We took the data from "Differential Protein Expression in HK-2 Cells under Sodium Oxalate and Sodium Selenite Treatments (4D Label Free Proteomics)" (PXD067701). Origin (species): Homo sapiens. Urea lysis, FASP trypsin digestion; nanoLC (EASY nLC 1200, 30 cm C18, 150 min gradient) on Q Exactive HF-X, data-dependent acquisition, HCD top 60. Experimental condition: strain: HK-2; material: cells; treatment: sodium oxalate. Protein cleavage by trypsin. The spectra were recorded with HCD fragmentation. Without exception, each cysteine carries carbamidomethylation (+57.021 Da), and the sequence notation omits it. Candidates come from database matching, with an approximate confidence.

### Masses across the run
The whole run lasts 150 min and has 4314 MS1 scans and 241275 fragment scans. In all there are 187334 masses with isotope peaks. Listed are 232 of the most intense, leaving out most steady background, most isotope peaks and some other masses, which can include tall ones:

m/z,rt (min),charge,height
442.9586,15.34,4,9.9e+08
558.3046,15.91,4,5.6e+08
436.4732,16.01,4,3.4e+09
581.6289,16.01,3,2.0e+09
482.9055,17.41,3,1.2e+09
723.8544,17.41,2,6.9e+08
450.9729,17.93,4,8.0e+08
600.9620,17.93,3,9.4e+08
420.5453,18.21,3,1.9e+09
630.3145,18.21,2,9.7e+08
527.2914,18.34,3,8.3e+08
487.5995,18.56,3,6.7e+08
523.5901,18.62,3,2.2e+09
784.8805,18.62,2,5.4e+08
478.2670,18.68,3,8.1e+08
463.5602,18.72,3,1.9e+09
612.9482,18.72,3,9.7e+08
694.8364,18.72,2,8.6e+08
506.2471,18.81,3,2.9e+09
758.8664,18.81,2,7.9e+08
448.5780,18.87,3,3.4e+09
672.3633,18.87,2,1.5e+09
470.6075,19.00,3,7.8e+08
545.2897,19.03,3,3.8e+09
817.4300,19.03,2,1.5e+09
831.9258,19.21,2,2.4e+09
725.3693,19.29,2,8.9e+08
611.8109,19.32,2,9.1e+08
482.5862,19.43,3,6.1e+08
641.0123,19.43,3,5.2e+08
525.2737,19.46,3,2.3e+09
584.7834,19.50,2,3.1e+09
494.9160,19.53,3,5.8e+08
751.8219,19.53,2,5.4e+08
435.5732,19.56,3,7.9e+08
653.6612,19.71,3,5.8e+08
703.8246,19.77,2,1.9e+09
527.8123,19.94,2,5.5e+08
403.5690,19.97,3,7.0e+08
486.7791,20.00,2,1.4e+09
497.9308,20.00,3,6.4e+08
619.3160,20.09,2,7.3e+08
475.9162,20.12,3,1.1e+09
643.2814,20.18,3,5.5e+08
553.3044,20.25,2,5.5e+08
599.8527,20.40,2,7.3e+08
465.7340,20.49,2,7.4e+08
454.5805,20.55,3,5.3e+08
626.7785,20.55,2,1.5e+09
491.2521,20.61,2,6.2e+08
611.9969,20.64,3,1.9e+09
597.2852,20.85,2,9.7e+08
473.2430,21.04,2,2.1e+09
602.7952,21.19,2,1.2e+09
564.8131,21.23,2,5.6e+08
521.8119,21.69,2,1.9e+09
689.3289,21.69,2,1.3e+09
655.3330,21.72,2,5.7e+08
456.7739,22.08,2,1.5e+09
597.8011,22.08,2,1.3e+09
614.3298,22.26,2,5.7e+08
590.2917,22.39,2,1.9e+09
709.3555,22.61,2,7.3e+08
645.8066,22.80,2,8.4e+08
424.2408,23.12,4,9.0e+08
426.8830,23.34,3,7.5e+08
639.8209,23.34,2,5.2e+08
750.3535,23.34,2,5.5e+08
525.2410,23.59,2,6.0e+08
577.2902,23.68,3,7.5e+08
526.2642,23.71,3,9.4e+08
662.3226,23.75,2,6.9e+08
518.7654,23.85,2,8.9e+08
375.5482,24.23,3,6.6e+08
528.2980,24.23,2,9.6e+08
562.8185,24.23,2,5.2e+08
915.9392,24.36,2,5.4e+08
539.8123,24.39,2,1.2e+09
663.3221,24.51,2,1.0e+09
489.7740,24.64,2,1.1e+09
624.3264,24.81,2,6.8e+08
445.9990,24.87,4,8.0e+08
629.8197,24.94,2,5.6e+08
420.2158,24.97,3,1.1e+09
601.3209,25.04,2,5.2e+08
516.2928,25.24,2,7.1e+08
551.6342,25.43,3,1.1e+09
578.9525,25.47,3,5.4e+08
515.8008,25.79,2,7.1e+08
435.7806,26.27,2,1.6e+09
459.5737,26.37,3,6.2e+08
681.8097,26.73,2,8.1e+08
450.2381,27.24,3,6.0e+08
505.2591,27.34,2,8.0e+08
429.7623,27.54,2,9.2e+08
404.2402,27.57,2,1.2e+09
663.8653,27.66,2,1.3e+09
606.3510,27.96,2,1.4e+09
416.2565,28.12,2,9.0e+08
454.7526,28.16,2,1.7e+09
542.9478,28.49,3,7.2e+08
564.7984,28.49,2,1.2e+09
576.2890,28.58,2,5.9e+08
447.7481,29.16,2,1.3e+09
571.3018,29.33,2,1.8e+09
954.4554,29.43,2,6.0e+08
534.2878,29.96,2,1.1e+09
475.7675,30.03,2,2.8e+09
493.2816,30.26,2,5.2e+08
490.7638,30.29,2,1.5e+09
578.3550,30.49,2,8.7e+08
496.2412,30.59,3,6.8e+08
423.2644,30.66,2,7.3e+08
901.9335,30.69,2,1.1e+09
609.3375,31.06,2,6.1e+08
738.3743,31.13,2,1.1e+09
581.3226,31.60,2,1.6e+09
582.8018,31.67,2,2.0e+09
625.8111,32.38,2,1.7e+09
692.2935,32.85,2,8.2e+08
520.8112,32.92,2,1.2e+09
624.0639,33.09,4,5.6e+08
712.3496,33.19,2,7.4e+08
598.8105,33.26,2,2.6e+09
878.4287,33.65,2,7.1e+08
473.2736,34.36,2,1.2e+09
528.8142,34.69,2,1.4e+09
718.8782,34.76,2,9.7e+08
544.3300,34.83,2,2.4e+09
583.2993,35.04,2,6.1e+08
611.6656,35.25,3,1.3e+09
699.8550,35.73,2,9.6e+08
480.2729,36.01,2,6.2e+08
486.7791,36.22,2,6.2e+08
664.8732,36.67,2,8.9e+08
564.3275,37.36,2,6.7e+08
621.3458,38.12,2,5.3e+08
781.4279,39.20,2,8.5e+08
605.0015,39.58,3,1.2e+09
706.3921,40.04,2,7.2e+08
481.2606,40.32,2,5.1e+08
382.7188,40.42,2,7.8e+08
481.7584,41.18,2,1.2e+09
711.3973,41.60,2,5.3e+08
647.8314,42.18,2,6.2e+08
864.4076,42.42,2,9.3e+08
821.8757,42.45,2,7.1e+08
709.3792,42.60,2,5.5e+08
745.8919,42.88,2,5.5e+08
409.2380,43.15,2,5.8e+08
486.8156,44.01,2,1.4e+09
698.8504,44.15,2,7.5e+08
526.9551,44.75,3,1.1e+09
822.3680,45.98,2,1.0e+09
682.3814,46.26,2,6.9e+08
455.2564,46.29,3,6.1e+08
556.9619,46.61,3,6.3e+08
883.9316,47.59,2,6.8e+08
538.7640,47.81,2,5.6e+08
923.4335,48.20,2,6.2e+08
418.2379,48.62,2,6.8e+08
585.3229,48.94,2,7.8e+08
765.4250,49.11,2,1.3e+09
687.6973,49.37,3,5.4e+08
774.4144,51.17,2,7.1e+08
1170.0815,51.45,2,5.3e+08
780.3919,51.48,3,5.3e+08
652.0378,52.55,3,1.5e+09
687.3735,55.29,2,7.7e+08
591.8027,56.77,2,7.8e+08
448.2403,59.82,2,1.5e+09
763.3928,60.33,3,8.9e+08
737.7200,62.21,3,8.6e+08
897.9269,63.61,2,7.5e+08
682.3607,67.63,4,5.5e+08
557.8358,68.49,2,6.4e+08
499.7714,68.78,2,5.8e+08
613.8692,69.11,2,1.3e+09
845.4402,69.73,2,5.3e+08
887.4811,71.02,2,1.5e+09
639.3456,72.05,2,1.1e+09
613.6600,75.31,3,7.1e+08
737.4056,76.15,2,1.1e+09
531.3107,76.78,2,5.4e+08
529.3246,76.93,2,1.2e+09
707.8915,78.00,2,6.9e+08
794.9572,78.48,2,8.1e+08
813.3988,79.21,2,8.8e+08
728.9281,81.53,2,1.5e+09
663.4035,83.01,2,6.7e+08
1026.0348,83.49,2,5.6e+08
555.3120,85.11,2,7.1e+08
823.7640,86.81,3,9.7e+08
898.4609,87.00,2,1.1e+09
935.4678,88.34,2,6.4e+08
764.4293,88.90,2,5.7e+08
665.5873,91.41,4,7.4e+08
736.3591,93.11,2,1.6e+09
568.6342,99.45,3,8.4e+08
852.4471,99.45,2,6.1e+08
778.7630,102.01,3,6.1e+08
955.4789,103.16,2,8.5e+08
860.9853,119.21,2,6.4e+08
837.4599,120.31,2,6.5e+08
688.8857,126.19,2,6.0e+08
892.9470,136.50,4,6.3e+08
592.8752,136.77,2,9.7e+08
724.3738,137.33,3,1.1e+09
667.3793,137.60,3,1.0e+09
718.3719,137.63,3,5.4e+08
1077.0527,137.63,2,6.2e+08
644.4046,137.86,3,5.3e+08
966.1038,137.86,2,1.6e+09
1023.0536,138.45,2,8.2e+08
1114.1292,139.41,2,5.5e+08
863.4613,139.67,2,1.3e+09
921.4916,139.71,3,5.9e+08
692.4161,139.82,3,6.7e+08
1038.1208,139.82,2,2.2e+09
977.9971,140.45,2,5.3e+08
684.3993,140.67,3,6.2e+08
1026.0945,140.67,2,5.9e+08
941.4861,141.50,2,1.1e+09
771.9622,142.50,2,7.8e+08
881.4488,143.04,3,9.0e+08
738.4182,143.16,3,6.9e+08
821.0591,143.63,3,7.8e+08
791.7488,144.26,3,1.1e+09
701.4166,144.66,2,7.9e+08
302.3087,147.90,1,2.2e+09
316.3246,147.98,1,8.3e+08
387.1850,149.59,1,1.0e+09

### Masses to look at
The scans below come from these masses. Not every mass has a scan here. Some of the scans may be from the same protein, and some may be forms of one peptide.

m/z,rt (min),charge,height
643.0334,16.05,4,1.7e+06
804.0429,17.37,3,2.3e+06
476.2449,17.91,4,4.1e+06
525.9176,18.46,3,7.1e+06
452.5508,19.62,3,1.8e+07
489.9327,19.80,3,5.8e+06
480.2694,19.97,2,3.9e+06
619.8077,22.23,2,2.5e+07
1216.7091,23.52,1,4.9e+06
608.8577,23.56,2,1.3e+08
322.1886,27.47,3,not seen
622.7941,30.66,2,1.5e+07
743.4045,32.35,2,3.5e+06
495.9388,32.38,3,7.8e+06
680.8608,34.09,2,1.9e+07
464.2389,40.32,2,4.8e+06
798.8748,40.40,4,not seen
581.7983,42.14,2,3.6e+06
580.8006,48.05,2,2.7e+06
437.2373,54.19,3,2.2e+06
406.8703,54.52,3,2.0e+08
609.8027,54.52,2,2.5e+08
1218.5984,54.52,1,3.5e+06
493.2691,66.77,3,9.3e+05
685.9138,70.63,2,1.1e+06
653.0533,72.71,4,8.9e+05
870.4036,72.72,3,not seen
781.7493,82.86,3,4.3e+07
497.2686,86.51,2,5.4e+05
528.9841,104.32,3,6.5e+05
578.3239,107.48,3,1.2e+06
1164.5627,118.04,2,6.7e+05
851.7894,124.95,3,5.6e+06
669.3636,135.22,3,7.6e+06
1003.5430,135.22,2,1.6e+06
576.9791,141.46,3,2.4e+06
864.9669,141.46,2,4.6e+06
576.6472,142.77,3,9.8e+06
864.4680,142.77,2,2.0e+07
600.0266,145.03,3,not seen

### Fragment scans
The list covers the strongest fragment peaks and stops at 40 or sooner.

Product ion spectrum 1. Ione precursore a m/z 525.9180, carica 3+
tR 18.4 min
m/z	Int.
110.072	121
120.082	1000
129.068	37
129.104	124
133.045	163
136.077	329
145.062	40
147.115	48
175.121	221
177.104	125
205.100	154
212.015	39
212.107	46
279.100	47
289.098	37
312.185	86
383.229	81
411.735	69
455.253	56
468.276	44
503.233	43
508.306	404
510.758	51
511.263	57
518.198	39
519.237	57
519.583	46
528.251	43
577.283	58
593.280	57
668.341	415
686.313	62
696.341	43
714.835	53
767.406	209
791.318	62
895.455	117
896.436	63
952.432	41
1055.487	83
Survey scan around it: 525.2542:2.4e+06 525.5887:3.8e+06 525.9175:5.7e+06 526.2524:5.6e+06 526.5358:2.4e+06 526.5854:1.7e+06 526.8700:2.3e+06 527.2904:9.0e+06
Peptide call: FGSGTACQVCPVHR
Assignment confidence: 99%
Other candidates: none
From: Branched-chain-amino-acid aminotransferase, mitochondrial (BCAT2, O15382)
Fragment annotation: 110.07 (imm(H)), 120.08 (imm(F)), 133.05 (imm(C(cam))), 145.06 (internal GS), 175.12 (y1), 177.10 (a2), 205.10 (b2), 289.10 (internal CQ), 312.19 (y2), 503.23 (b6-H2O), 508.31 (y4), 528.25 (y8(2+)), 668.34 (y5), 686.31 (y12(2+)), 714.84 (y13(2+)), 767.41 (y6), 791.32 (b8-H2O), 895.46 (y7), 1055.49 (y8)

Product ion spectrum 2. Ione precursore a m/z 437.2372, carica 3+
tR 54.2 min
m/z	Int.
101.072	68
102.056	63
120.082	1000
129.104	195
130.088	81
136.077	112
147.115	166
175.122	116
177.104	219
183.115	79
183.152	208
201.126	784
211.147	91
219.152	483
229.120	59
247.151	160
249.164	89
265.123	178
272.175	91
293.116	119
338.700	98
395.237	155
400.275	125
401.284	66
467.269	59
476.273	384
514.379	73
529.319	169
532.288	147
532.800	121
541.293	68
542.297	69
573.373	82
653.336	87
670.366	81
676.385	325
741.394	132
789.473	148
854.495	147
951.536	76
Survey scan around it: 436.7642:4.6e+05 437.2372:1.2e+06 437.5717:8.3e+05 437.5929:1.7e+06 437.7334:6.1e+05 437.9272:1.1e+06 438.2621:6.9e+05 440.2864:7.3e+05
Peptide call: DLEYLFEKPR
Assignment confidence: 99%
Other candidates: none
From: Succinate dehydrogenase assembly factor 2, mitochondrial (SDHAF2, Q9NX18)
Fragment annotation: 102.06 (imm(E)), 120.08 (imm(F)), 136.08 (imm(Y)), 175.12 (y1), 201.13 (a2), 229.12 (b2), 265.12 (internal EY-CO), 272.18 (y2), 293.12 (internal EY), 338.70 (y5(2+)), 395.24 (y6(2+)), 400.28 (y3), 529.32 (y4), 532.29 (y8-H2O(2+)), 541.29 (y8(2+)), 676.39 (y5), 789.47 (y6)

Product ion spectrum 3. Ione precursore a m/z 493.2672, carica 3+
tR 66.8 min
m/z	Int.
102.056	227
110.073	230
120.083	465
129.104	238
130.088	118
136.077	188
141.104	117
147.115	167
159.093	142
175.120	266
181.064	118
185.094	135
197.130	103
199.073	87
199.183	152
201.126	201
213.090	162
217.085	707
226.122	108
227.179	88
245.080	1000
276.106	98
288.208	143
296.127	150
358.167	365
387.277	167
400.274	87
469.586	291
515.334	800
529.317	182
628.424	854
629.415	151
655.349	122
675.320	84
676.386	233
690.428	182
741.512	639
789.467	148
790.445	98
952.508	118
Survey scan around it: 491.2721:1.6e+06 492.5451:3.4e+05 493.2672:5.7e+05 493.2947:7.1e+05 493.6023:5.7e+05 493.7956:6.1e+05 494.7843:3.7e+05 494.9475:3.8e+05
Against scan 2, the neutral mass is about 168.09 Da heavier. Shared peaks include that scan's y1, y3, y4, y5 and y6.
Peptide call: APDLEYLFEKPR
Assignment confidence: 99%
Other candidates: none
From: Succinate dehydrogenase assembly factor 2, mitochondrial (SDHAF2, Q9NX18)
Fragment annotation: 102.06 (imm(E)), 120.08 (imm(F)), 136.08 (imm(Y)), 141.10 (a2), 175.12 (y1), 400.27 (y3), 469.59 (y11(3+)), 529.32 (y4), 655.35 (y10(2+)), 676.39 (y5), 789.47 (y6)

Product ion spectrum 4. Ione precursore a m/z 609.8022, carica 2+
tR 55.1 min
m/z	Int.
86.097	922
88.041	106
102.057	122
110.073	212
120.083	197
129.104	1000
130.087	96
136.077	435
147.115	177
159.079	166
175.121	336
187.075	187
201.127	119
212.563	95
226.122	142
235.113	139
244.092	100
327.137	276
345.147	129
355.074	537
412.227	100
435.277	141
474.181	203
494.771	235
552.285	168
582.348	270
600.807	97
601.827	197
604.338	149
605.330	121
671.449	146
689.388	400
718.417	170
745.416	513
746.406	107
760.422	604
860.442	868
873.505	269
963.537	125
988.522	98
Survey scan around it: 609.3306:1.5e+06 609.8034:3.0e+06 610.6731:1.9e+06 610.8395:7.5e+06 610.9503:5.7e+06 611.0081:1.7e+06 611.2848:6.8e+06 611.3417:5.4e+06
Peptide call: DDKDYFLFR
Assignment confidence: 99%
Other candidates: none
From: 10 kDa heat shock protein, mitochondrial (HSPE1, P61604)
Fragment annotation: 86.10 (imm(L/I)), 88.04 (a1), 120.08 (imm(F)), 136.08 (imm(Y)), 175.12 (y1), 435.28 (y3), 474.18 (b4), 494.77 (y7(2+)), 552.29 (y8(2+)), 582.35 (y4), 600.81 (parent-H2O(2+)), 745.42 (y5), 860.44 (y6), 988.52 (y7)

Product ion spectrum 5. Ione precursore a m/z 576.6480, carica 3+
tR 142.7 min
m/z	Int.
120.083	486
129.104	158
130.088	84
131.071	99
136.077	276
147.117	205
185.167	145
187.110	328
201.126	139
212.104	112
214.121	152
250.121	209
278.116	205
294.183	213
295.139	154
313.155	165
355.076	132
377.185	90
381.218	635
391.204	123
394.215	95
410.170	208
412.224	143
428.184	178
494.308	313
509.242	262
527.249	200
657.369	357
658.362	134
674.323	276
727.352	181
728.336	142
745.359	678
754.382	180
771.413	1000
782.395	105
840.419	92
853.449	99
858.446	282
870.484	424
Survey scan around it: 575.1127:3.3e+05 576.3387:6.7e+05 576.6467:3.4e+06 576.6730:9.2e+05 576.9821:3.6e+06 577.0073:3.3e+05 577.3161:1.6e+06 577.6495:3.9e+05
Peptide call: DPNTVFALVNYISFK
Assignment confidence: 99%
Other candidates: none
From: Alpha-1-antiproteinase (SERPINA1, P34955, Bos taurus), a common contaminant
Fragment annotation: 120.08 (imm(F)), 129.10 (y1-H2O), 130.09 (y1-NH3), 136.08 (imm(Y)), 147.12 (y1), 201.13 (internal TV), 212.10 (internal PN), 214.12 (internal VN), 250.12 (internal NY-CO), 278.12 (internal NY), 294.18 (y2), 313.16 (internal PNT), 377.19 (internal VNY), 381.22 (y3), 391.20 (internal NYI), 410.17 (b4-H2O), 412.22 (internal PNTV), 428.18 (b4), 494.31 (y4), 509.24 (b5-H2O), 527.25 (b5), 657.37 (y5), 674.32 (b6), 727.35 (b7-H2O), 728.34 (b7-NH3), 745.36 (b7), 754.38 (y6-NH3), 771.41 (y6), 853.45 (y7-NH3), 858.45 (b8), 870.48 (y7)

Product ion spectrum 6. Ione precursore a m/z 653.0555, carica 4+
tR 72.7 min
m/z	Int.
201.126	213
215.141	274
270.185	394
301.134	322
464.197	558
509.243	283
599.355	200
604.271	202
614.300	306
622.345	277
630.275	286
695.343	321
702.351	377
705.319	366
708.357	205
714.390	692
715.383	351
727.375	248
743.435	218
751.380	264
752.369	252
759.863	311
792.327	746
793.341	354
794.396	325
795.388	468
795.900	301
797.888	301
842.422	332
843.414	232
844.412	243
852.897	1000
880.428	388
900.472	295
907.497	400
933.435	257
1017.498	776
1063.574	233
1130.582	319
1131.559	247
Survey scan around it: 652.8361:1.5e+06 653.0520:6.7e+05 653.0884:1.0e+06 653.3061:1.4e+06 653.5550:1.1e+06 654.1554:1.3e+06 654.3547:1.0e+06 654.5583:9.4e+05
Peptide call: YHYPCAIDADCLLHEENFSVR
Assignment confidence: 90%
Other candidates: none
From: Transcription factor 20 (TCF20, Q9UGU0)
Fragment annotation: 301.13 (b2), 464.20 (b3), 509.24 (y8(2+)), 622.35 (y5), 702.35 (y11(2+)), 751.38 (y6), 759.86 (y12(2+)), 792.33 (b6), 795.39 (y13(2+)), 852.90 (y14(2+)), 880.43 (y7), 1017.50 (y8), 1130.58 (y9)

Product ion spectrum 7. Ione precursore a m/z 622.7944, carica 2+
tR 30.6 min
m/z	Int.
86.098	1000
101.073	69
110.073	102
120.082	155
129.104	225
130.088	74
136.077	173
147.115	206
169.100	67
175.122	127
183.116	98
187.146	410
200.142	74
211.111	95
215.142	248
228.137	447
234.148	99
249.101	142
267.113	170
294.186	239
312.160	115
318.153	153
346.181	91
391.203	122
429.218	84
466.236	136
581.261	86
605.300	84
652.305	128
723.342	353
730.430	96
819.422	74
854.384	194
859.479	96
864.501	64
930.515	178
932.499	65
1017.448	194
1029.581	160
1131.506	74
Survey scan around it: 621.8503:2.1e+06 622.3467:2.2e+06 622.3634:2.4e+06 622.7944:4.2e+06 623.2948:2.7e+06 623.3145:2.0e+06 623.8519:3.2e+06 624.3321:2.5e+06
Peptide call: INYMAADGDFK
Assignment confidence: 99%
Other candidates: none
From: Galectin-1 (LGALS1, P09382)
Fragment annotation: 86.10 (imm(L/I)), 120.08 (imm(F)), 129.10 (y1-H2O), 130.09 (y1-NH3), 136.08 (imm(Y)), 147.12 (y1), 200.14 (a2), 211.11 (b2-NH3), 228.14 (b2), 294.19 (y2), 391.20 (b3), 466.24 (y4), 581.26 (y5), 652.31 (y6), 723.34 (y7), 854.38 (y8), 1017.45 (y9)

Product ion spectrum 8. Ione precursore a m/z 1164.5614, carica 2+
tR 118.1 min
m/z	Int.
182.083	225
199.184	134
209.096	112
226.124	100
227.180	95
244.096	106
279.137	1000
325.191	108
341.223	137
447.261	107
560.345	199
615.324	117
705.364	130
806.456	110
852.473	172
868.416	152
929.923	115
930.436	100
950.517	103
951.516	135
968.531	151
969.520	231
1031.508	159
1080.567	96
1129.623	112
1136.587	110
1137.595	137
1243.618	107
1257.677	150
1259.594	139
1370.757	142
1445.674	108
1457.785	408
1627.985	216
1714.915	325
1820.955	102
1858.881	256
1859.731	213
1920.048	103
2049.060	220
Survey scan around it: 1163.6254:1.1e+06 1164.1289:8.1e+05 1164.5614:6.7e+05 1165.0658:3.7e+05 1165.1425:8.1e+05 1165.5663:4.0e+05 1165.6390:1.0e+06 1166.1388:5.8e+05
Peptide call: LINEPSNDWDIYYWATEAK
Assignment confidence: 90%
Other candidates: none
From: Succinate dehydrogenase assembly factor 2, mitochondrial (SDHAF2, Q9NX18)
Fragment annotation: 199.18 (a2), 227.18 (b2), 341.22 (b3), 705.36 (y6), 868.42 (y7), 929.92 (y15(2+)), 1031.51 (y8), 1259.59 (y10), 1445.67 (y11)

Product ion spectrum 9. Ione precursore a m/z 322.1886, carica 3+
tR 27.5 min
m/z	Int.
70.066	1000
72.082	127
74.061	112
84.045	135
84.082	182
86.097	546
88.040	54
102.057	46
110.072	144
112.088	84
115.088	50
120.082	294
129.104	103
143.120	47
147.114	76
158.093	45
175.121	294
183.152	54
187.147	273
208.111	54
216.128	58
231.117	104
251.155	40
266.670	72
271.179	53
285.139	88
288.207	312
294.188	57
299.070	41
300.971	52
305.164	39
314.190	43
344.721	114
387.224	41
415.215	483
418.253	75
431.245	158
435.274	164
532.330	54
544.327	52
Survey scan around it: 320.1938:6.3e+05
Peptide call: EFRPFIR
Assignment confidence: 99%
Other candidates: none
From: Protein RER1 (RER1, O15258)
Fragment annotation: 70.07 (imm(P)), 84.05 (imm(E-H2O)), 86.10 (imm(L/I)), 102.06 (a1), 112.09 (imm(R-NH3)), 120.08 (imm(F)), 158.09 (y1-NH3), 175.12 (y1), 208.11 (b3-H2O(2+)), 266.67 (y4(2+)), 271.18 (y2-NH3), 288.21 (y2), 344.72 (y5(2+)), 415.22 (b3-H2O), 418.25 (y6(2+)), 435.27 (y3), 532.33 (y4)

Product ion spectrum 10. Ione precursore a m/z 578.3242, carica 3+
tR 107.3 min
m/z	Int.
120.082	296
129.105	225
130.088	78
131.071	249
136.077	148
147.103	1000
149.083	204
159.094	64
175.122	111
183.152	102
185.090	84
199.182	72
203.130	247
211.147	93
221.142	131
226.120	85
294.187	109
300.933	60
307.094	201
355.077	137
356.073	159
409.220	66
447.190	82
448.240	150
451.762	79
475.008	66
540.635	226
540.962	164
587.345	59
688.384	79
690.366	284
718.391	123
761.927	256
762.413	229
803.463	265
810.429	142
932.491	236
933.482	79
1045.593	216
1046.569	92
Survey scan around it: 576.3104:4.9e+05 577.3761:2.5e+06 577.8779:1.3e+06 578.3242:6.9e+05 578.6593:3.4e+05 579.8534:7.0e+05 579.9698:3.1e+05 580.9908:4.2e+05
Peptide call: LPSFDKLELLECIR
Assignment confidence: 99%
Other candidates: none
From: Branched-chain-amino-acid aminotransferase, mitochondrial (BCAT2, O15382)
Fragment annotation: 120.08 (imm(F)), 175.12 (y1), 183.15 (a2), 211.15 (b2), 447.19 (internal PSFD), 448.24 (y3), 587.35 (y9(2+)), 688.38 (b6), 690.37 (y5), 718.39 (y11(2+)), 803.46 (y6), 810.43 (y13(2+)), 932.49 (y7), 1045.59 (y8)

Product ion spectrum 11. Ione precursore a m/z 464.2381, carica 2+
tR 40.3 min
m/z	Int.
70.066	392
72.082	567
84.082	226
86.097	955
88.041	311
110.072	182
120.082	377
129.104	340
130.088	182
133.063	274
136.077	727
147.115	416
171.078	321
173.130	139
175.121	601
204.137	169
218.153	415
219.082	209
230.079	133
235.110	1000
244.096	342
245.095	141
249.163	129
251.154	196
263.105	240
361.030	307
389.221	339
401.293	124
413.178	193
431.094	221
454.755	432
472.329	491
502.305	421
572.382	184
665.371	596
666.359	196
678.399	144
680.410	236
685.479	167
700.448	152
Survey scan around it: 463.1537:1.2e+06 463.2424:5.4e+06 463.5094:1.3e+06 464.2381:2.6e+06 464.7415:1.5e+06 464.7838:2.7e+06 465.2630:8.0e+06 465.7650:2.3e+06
Peptide call: DFYIVDR
Assignment confidence: 95%
Other candidates: none
From: Anoctamin-6 (ANO6, Q4KMQ2)
Fragment annotation: 72.08 (imm(V)), 86.10 (imm(L/I)), 88.04 (a1), 120.08 (imm(F)), 136.08 (imm(Y)), 175.12 (y1), 235.11 (a2), 245.10 (b2-H2O), 263.11 (b2), 389.22 (y3), 502.31 (y4), 665.37 (y5)

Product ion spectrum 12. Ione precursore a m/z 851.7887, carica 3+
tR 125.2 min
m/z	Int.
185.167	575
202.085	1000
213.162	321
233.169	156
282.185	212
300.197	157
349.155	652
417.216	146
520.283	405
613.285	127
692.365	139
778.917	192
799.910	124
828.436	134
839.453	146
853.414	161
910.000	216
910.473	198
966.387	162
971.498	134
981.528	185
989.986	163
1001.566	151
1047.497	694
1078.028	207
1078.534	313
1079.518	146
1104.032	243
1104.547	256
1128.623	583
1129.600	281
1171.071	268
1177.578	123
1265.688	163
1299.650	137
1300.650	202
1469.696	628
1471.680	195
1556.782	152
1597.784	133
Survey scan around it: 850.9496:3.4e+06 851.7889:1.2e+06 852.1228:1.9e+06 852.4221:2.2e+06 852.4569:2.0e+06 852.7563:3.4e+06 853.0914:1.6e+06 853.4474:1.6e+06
Peptide call: VLSVDESIIKPEQEFFTAPFEK
Assignment confidence: 90%
Other candidates: none
From: Anoctamin-6 (ANO6, Q4KMQ2)
Fragment annotation: 185.17 (a2), 213.16 (b2), 282.19 (b3-H2O), 300.20 (b3), 417.22 (internal FTAP), 520.28 (y4), 692.37 (y6), 1078.03 (y18(2+)), 1078.53 (y18(2+) M+1), 1171.07 (y20(2+)), 1469.70 (y12), 1597.78 (y13)

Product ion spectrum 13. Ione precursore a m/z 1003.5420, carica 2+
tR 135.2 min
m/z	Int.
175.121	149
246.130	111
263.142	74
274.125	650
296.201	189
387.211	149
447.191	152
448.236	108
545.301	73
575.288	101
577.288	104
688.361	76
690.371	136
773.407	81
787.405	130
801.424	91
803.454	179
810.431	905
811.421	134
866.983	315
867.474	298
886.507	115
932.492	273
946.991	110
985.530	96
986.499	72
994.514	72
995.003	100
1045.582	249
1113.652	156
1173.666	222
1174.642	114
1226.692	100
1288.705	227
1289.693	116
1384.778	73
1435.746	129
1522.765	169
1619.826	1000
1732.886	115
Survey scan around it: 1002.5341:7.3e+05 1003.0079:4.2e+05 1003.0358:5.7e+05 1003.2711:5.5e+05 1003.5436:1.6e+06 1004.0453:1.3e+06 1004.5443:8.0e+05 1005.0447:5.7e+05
Relative to scan 10, the neutral mass is about 273.12 Da heavier. Recurring here: scan 10's y1, y3, y5, y6, y7, y8 and y13(2+).
Peptide call: LCLPSFDKLELLECIR
Assignment confidence: 99%
Other candidates: none
From: Branched-chain-amino-acid aminotransferase, mitochondrial (BCAT2, O15382)
Fragment annotation: 175.12 (y1), 246.13 (a2), 274.13 (b2), 387.21 (b3), 447.19 (internal PSFD), 448.24 (y3), 575.29 (internal PSFDK), 577.29 (y4), 690.37 (y5), 801.42 (y13-H2O(2+)), 803.45 (y6), 810.43 (y13(2+)), 866.98 (y14(2+)), 932.49 (y7), 946.99 (y15(2+)), 994.51 (parent-H2O(2+)), 995.00 (parent-NH3(2+)), 1045.58 (y8), 1173.67 (y9), 1288.71 (y10), 1435.75 (y11), 1619.83 (y13)

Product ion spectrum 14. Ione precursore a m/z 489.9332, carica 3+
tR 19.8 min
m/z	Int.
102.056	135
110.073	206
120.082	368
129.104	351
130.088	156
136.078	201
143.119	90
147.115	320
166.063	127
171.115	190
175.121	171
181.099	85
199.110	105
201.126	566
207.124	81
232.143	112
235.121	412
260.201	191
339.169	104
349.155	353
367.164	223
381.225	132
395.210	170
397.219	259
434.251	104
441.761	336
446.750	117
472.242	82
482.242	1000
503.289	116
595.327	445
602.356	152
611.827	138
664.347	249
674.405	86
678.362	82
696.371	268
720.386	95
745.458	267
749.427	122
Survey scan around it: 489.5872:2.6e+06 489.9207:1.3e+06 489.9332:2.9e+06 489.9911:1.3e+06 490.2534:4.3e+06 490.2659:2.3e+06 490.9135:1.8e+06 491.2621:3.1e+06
Peptide call: DLQLEMTQKPHK
Assignment confidence: 20%
Other candidates: ISKYMDRAENIK (confidence 15%)
From: Branched-chain-amino-acid aminotransferase, mitochondrial (BCAT2, O15382), if the peptide is right
Fragment annotation for the first candidate: 102.06 (imm(E)), 110.07 (imm(H)), 129.10 (y1-H2O), 130.09 (y1-NH3), 147.12 (y1), 201.13 (a2), 339.17 (b3-H2O), 381.23 (y3), 611.83 (y10-NH3(2+))

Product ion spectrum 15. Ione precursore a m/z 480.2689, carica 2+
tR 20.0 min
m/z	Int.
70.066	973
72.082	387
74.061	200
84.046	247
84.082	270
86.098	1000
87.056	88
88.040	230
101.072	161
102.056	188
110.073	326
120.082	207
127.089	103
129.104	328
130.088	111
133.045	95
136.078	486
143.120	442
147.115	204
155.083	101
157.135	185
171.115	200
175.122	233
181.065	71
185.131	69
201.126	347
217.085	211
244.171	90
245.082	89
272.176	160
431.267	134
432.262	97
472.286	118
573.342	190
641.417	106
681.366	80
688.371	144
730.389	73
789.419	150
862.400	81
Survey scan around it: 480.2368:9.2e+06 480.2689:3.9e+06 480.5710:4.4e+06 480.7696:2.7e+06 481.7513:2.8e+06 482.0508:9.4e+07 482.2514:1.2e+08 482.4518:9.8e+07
Peptide call: GLTDTTVPR
Assignment confidence: 99%
Other candidates: none
From: Small ribosomal subunit protein eS6 (RPS6, P62753)
Fragment annotation: 70.07 (imm(P)), 72.08 (imm(V)), 74.06 (imm(T)), 86.10 (imm(L/I)), 88.04 (imm(D)), 143.12 (a2), 171.12 (b2), 175.12 (y1), 201.13 (internal TV), 217.09 (internal TD), 244.17 (a3), 272.18 (y2), 573.34 (y5), 688.37 (y6), 789.42 (y7)

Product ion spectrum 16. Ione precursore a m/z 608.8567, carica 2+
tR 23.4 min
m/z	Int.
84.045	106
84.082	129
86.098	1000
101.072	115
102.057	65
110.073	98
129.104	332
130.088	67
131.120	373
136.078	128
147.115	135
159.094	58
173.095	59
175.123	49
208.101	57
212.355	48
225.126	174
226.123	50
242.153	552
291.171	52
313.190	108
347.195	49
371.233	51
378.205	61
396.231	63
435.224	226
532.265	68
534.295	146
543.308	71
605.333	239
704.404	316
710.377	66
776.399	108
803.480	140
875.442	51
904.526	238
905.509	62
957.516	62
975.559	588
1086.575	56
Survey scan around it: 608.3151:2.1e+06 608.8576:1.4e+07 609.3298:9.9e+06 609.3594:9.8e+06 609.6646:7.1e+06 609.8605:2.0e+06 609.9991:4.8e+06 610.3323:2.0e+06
Peptide call: LQATVVAVGSGSK
Assignment confidence: 99%
Other candidates: none
From: 10 kDa heat shock protein, mitochondrial (HSPE1, P61604)
Fragment annotation: 84.05 (imm(Q-NH3)), 84.08 (imm(K-NH3)), 86.10 (imm(L/I)), 101.07 (imm(Q)), 129.10 (y1-H2O), 130.09 (y1-NH3), 147.12 (y1), 173.10 (internal AT), 225.13 (b2-NH3), 242.15 (b2), 291.17 (y3), 313.19 (b3), 371.23 (internal ATVV), 378.21 (y4), 396.23 (b4-H2O), 435.22 (y5), 534.30 (y6), 543.31 (y12-H2O(2+)), 605.33 (y7), 704.40 (y8), 803.48 (y9), 904.53 (y10), 975.56 (y11)

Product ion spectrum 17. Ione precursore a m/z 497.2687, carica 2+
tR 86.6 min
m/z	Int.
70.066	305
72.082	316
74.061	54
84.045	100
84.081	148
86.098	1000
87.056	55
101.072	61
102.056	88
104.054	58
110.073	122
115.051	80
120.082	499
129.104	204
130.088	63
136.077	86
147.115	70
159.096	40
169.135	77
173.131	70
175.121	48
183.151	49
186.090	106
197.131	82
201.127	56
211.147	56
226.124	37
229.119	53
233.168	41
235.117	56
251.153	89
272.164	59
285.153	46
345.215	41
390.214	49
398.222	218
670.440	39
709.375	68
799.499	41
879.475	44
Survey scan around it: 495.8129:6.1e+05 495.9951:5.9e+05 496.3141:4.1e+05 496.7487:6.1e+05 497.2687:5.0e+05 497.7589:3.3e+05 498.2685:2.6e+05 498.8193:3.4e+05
Peptide call: (carb)-AAVTAFWGK
Assignment confidence: 45%
Other candidates: none
From: Hemoglobin subunit beta (HBB, P02070, Bos taurus) (or a close relative), a common contaminant, if the peptide is right
Fragment annotation: 72.08 (imm(V)), 74.06 (imm(T)), 84.08 (imm(K-NH3)), 87.06 (a1), 115.05 (b1), 120.08 (imm(F)), 129.10 (y1-H2O), 130.09 (y1-NH3), 147.12 (y1), 186.09 (b2), 272.16 (internal AVT), 285.15 (b3), 390.21 (y3), 709.38 (y6), 879.48 (y8)

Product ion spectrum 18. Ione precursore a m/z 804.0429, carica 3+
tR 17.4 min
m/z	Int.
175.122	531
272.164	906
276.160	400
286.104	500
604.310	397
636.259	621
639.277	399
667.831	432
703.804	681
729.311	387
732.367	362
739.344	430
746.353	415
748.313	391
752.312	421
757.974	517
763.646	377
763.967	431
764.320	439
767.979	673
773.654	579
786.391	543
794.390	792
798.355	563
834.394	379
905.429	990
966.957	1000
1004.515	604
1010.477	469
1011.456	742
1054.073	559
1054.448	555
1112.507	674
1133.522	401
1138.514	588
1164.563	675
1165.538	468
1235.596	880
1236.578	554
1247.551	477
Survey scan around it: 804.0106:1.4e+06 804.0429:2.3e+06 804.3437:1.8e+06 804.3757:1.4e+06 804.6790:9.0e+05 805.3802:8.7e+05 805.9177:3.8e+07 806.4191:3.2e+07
Peptide call: SSESSPNHSLHNEVADDSQLEK
Assignment confidence: 90%
Other candidates: none
From: Kinase D-interacting substrate of 220 kDa (KIDINS220, Q9ULH0)
Fragment annotation: 276.16 (y2), 286.10 (b3-H2O), 639.28 (b12(2+)), 703.80 (b13(2+)), 798.36 (parent-NH3(3+)), 834.39 (y7), 905.43 (y8), 966.96 (y17(2+)), 1010.48 (y18(2+)), 1133.52 (y10), 1247.55 (y11)

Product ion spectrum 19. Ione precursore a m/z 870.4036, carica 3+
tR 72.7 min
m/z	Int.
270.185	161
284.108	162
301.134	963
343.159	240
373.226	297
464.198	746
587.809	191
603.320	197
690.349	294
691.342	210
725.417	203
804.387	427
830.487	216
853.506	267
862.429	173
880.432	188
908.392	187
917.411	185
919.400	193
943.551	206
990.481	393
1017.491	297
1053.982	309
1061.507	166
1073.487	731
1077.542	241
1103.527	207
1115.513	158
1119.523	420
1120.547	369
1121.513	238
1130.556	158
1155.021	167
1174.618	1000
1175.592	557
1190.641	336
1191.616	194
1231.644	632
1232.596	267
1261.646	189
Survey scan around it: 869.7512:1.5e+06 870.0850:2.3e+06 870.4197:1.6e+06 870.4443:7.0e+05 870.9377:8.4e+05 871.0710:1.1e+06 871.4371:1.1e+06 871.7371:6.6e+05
Same neutral mass as scan 6, in a different charge state and at about the same time. Shared peaks include scan 6's b2, b3, y7 and y8.
Peptide call: YHYPCAIDADCLLHEENFSVR
Assignment confidence: 90%
Other candidates: none
From: Transcription factor 20 (TCF20, Q9UGU0)
Fragment annotation: 301.13 (b2), 464.20 (b3), 862.43 (y7-H2O), 880.43 (y7), 1017.49 (y8), 1073.49 (y18(2+)), 1130.56 (y9), 1155.02 (y19(2+))

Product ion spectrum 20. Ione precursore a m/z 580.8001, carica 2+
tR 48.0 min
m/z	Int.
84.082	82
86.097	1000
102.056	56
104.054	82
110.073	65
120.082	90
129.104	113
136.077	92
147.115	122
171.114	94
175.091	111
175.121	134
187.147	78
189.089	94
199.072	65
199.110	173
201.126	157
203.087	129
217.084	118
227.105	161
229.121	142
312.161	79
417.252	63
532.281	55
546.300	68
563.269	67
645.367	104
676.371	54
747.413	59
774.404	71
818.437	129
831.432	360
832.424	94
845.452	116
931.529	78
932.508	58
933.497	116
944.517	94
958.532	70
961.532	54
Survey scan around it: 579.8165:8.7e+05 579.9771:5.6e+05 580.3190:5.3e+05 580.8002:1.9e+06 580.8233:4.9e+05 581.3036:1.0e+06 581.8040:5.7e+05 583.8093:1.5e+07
Peptide call: DTLGELDLER
Assignment confidence: 99%
Other candidates: none
From: Acyl-coenzyme A thioesterase 2, mitochondrial (ACOT2, P49753) (or a close relative)
Fragment annotation: 86.10 (imm(L/I)), 102.06 (imm(E)), 171.11 (internal LG), 175.12 (y1), 189.09 (a2), 199.07 (b2-H2O), 201.13 (internal LD-CO), 217.08 (b2), 229.12 (internal LD), 312.16 (b3-H2O), 417.25 (y3), 532.28 (y4), 645.37 (y5), 774.40 (y6), 831.43 (y7), 944.52 (y8)

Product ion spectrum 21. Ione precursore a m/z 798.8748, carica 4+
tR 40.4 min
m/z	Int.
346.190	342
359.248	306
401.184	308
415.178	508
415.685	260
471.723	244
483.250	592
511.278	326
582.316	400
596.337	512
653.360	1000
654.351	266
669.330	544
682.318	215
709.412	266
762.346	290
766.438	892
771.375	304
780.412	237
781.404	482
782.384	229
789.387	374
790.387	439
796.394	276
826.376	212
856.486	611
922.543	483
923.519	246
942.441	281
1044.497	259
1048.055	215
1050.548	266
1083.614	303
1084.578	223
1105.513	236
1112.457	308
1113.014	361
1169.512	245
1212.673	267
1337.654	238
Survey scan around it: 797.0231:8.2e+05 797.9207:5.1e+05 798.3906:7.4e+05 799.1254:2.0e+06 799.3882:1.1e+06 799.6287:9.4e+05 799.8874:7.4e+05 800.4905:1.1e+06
Peptide call: (pyro)-QM(ox)YQQQPEEYKDWSSGSAQGVIAAAQHR
Assignment confidence: 60%
Other candidates: none
From: Transcription factor 20 (TCF20, Q9UGU0), if the peptide is right
Fragment annotation: 511.28 (y4), 582.32 (y5), 653.36 (y6), 766.44 (y7), 796.39 (y22(3+))

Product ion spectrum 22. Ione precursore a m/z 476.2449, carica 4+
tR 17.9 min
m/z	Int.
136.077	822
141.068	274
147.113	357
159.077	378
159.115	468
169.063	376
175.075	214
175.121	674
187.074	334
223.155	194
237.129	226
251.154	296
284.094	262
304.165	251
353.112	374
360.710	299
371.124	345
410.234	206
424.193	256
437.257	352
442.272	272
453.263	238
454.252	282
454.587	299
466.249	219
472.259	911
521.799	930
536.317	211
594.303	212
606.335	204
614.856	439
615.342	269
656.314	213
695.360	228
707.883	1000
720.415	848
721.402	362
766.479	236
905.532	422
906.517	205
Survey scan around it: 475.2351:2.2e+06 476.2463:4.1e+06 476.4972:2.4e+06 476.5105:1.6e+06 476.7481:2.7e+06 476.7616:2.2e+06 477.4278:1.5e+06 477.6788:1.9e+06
Peptide call: EGDSVGESVHGKPSVVYR
Assignment confidence: 99%
Other candidates: none
From: Protein RER1 (RER1, O15258)
Fragment annotation: 136.08 (imm(Y)), 159.08 (a2), 169.06 (b2-H2O), 175.12 (y1), 187.07 (b2), 284.09 (b3-H2O), 360.71 (y6(2+)), 371.12 (b4-H2O), 410.23 (y11(3+)), 437.26 (y3), 453.26 (y8(2+)), 472.26 (y13(3+)), 521.80 (y9(2+)), 606.34 (y5-NH3), 614.86 (y11(2+)), 707.88 (y13(2+)), 720.42 (y6), 905.53 (y8)

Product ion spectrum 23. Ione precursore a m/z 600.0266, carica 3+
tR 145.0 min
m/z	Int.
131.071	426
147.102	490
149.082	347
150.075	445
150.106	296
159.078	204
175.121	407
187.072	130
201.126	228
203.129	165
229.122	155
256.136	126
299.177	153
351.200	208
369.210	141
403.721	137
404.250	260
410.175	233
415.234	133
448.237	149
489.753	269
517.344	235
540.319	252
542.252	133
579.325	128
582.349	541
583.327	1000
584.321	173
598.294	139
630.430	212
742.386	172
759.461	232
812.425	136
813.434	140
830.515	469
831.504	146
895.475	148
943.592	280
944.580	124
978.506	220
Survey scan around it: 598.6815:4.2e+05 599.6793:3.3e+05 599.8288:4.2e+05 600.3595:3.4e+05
Peptide call: GESVQGALILAELLSAVK
Assignment confidence: 90%
Other candidates: none
From: Transmembrane protein 87A (TMEM87A, Q8NBN3)
Fragment annotation: 159.08 (a2), 187.07 (b2), 404.25 (y4), 517.34 (y5), 630.43 (y6), 742.39 (b8), 759.46 (y7), 830.52 (y8), 943.59 (y9)

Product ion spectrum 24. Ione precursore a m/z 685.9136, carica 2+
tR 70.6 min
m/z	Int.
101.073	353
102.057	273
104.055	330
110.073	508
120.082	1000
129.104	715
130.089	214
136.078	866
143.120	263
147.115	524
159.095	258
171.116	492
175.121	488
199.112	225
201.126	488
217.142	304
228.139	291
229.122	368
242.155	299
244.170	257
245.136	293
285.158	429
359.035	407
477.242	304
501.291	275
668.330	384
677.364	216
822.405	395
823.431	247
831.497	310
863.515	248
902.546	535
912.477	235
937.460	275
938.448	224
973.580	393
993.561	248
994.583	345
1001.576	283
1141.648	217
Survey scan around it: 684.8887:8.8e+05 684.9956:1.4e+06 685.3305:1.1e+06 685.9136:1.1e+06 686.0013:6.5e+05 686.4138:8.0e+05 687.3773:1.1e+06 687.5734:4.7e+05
Peptide call: GLNLAATAAVTAAVK
Assignment confidence: 90%
Other candidates: none
From: Receptor expression-enhancing protein 3 (REEP3, Q6NUK4)
Fragment annotation: 129.10 (y1-H2O), 130.09 (y1-NH3), 143.12 (a2), 147.12 (y1), 171.12 (b2), 242.16 (internal AAV), 285.16 (b3), 831.50 (y9), 902.55 (y10), 973.58 (y11)

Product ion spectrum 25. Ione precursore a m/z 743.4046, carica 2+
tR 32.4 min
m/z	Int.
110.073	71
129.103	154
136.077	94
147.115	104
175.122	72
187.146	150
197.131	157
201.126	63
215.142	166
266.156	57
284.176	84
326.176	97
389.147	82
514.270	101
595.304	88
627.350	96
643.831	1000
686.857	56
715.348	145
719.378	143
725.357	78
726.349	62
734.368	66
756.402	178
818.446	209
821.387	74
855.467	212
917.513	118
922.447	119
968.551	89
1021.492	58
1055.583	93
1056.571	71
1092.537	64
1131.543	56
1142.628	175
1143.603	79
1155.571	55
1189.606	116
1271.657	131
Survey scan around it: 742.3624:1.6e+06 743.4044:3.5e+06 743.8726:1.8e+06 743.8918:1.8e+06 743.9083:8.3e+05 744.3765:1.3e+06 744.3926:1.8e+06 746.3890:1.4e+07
Peptide call: ITESSLVEITEHK
Assignment confidence: 99%
Other candidates: none
From: Protein SCAF11 (SCAF11, Q99590)
Fragment annotation: 110.07 (imm(H)), 129.10 (y1-H2O), 147.12 (y1), 187.15 (a2), 197.13 (b2-H2O), 215.14 (b2), 284.18 (y2), 326.18 (b3-H2O), 514.27 (y4), 627.35 (y5), 686.86 (y12(2+)), 756.40 (y6), 855.47 (y7), 968.55 (y8), 1055.58 (y9), 1142.63 (y10), 1271.66 (y11)

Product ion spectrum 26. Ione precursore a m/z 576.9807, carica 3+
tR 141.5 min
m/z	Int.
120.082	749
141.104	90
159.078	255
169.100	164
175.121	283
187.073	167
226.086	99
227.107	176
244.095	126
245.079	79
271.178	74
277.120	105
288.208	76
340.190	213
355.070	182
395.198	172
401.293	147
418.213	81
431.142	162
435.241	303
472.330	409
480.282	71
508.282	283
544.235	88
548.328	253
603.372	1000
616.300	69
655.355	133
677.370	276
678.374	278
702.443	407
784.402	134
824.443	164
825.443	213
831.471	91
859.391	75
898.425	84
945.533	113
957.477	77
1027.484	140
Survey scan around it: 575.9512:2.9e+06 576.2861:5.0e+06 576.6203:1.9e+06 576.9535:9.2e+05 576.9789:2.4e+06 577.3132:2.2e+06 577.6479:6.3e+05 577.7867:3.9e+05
Peptide call: PAPEIFENEVMALLR
Assignment confidence: 99%
Other candidates: none
From: Succinate dehydrogenase assembly factor 2, mitochondrial (SDHAF2, Q9NX18)
Fragment annotation: 120.08 (imm(F)), 141.10 (a2), 169.10 (b2), 175.12 (y1), 226.09 (internal EN-H2O), 227.11 (internal PE), 244.10 (internal EN), 271.18 (y2-NH3), 277.12 (internal FE), 288.21 (y2), 340.19 (internal PEI), 395.20 (b4), 401.29 (y3), 472.33 (y4), 508.28 (b5), 603.37 (y5), 655.36 (b6), 702.44 (y6), 784.40 (b7), 945.53 (y8), 1027.48 (b9)

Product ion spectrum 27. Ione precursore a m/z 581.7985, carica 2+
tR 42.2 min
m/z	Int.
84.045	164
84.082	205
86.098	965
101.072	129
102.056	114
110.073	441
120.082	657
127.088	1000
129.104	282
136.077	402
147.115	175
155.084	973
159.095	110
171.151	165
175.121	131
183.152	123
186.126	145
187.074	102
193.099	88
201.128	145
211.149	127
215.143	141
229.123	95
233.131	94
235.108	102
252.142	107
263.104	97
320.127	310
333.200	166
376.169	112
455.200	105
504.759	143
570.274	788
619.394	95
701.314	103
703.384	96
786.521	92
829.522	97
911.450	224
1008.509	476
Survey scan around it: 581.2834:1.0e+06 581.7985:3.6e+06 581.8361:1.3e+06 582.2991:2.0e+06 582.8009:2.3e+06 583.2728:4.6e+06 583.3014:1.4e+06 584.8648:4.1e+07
Peptide call: GPPPLMPPHGY
Assignment confidence: 99%
Other candidates: none
From: Splicing factor 3B subunit 4 (SF3B4, Q15427)
Fragment annotation: 86.10 (imm(L/I)), 110.07 (imm(H)), 127.09 (a2), 136.08 (imm(Y)), 155.08 (b2), 252.14 (b3), 376.17 (y3), 504.76 (y9(2+)), 570.27 (y5), 701.31 (y6), 911.45 (y8), 1008.51 (y9)

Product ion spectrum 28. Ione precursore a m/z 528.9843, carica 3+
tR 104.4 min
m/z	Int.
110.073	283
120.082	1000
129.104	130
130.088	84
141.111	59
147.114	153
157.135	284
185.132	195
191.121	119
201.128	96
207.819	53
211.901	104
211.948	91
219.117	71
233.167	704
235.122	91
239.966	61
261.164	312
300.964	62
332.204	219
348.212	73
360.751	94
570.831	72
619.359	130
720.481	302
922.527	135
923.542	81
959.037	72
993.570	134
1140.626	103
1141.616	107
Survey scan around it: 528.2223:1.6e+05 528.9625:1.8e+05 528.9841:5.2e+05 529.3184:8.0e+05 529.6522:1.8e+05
Peptide call: FIAIFASDPHIIIK
Assignment confidence: 90%
Other candidates: none
From: Kinase D-interacting substrate of 220 kDa (KIDINS220, Q9ULH0)
Fragment annotation: 110.07 (imm(H)), 120.08 (imm(F)), 129.10 (y1-H2O), 130.09 (y1-NH3), 147.11 (y1), 233.17 (a2), 235.12 (internal PH), 261.16 (b2), 332.20 (b3), 360.75 (y6(2+)), 570.83 (y10(2+)), 720.48 (y6), 922.53 (y8), 993.57 (y9), 1140.63 (y10)

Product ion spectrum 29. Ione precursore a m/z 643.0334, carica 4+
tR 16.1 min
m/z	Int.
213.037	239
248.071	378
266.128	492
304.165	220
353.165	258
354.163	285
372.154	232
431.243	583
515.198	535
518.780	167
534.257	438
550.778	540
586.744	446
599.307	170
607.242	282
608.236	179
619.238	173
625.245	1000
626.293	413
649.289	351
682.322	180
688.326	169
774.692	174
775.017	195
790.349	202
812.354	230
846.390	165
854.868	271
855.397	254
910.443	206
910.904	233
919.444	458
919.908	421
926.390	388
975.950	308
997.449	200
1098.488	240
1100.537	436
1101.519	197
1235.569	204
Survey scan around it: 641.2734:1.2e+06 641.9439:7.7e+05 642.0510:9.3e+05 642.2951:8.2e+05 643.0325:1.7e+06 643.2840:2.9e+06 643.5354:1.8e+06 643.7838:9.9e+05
Peptide call: SCNEQIEESEKHTANYDTEER
Assignment confidence: 99%
Other candidates: none
From: Protein SCAF11 (SCAF11, Q99590)
Fragment annotation: 248.07 (b2), 304.17 (y2), 372.15 (internal NEQ), 534.26 (y4), 649.29 (y5), 682.32 (y11(2+)), 774.69 (y19(3+)), 790.35 (y13(2+)), 812.35 (y6), 854.87 (y14(2+)), 910.90 (y15-NH3(2+)), 926.39 (y7), 975.95 (y16(2+)), 997.45 (y8), 1098.49 (y9)

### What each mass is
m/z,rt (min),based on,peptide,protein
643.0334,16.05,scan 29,SCNEQIEESEKHTANYDTEER,SCAF11
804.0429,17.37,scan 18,SSESSPNHSLHNEVADDSQLEK,KIDINS220
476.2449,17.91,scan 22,EGDSVGESVHGKPSVVYR,RER1
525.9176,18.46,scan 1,FGSGTACQVCPVHR,BCAT2
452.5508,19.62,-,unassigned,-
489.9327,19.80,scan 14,DLQLEMTQKPHK (only a guess),"BCAT2, if the peptide is right"
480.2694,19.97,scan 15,GLTDTTVPR,RPS6
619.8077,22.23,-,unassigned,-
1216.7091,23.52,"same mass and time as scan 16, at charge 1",LQATVVAVGSGSK,HSPE1
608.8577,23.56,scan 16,LQATVVAVGSGSK,HSPE1
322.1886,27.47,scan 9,EFRPFIR,RER1
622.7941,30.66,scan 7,INYMAADGDFK,LGALS1
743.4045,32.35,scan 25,ITESSLVEITEHK,SCAF11
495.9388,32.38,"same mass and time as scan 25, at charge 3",ITESSLVEITEHK,SCAF11
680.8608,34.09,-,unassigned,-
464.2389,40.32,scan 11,DFYIVDR,ANO6
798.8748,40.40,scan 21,(pyro)-QM(ox)YQQQPEEYKDWSSGSAQGVIAAAQHR (uncertain),"TCF20, if the peptide is right"
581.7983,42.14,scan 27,GPPPLMPPHGY,SF3B4
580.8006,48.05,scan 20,DTLGELDLER,ACOT2 (or a close relative)
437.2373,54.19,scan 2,DLEYLFEKPR,SDHAF2
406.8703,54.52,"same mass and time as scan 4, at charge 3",DDKDYFLFR,HSPE1
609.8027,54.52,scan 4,DDKDYFLFR,HSPE1
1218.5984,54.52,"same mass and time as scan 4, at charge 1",DDKDYFLFR,HSPE1
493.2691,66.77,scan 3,APDLEYLFEKPR,SDHAF2
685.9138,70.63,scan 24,GLNLAATAAVTAAVK,REEP3
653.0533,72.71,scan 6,YHYPCAIDADCLLHEENFSVR,TCF20
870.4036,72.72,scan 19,YHYPCAIDADCLLHEENFSVR,TCF20
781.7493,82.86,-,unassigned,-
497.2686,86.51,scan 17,(carb)-AAVTAFWGK (only a guess),"HBB of Bos taurus (or a close relative), a contaminant, if the peptide is right"
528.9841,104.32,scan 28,FIAIFASDPHIIIK,KIDINS220
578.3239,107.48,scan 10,LPSFDKLELLECIR,BCAT2
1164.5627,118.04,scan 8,LINEPSNDWDIYYWATEAK,SDHAF2
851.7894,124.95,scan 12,VLSVDESIIKPEQEFFTAPFEK,ANO6
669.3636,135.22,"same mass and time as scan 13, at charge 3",LCLPSFDKLELLECIR,BCAT2
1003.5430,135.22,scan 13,LCLPSFDKLELLECIR,BCAT2
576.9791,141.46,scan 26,PAPEIFENEVMALLR,SDHAF2
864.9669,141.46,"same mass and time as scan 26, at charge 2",PAPEIFENEVMALLR,SDHAF2
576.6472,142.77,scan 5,DPNTVFALVNYISFK,"SERPINA1 of Bos taurus, a contaminant"
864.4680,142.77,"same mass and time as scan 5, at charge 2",DPNTVFALVNYISFK,"SERPINA1 of Bos taurus, a contaminant"
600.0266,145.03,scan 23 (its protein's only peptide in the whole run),GESVQGALILAELLSAVK,TMEM87A (rests on one peptide)

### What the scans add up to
- Scans 1, 10 and 13: 3 peptides of Branched-chain-amino-acid aminotransferase, mitochondrial (BCAT2, O15382). These scans cover residues 134-149 and 336-349 of its 392 residues. Scan 14 may belong here too.
- Scans 2, 3, 8 and 26: 4 peptides of Succinate dehydrogenase assembly factor 2, mitochondrial (SDHAF2, Q9NX18). These scans cover residues 108-141 and 155-166 of its 166 residues.
- Scans 4 and 16: 2 peptides of 10 kDa heat shock protein, mitochondrial (HSPE1, P61604). These scans cover residues 42-54 and 84-92 of its 102 residues.
- Scans 9 and 22: 2 peptides of Protein RER1 (RER1, O15258). These scans cover residues 3-20 and 108-114 of its 196 residues.
- Scans 11 and 12: 2 peptides of Anoctamin-6 (ANO6, Q4KMQ2). These scans cover residues 167-188 and 193-199 of its 910 residues.
- Scans 18 and 28: 2 peptides of Kinase D-interacting substrate of 220 kDa (KIDINS220, Q9ULH0). These scans cover residues 800-813 and 1590-1611 of its 1771 residues.
- Scans 25 and 29: 2 peptides of Protein SCAF11 (SCAF11, Q99590). These scans cover residues 449-469 and 584-596 of its 1463 residues.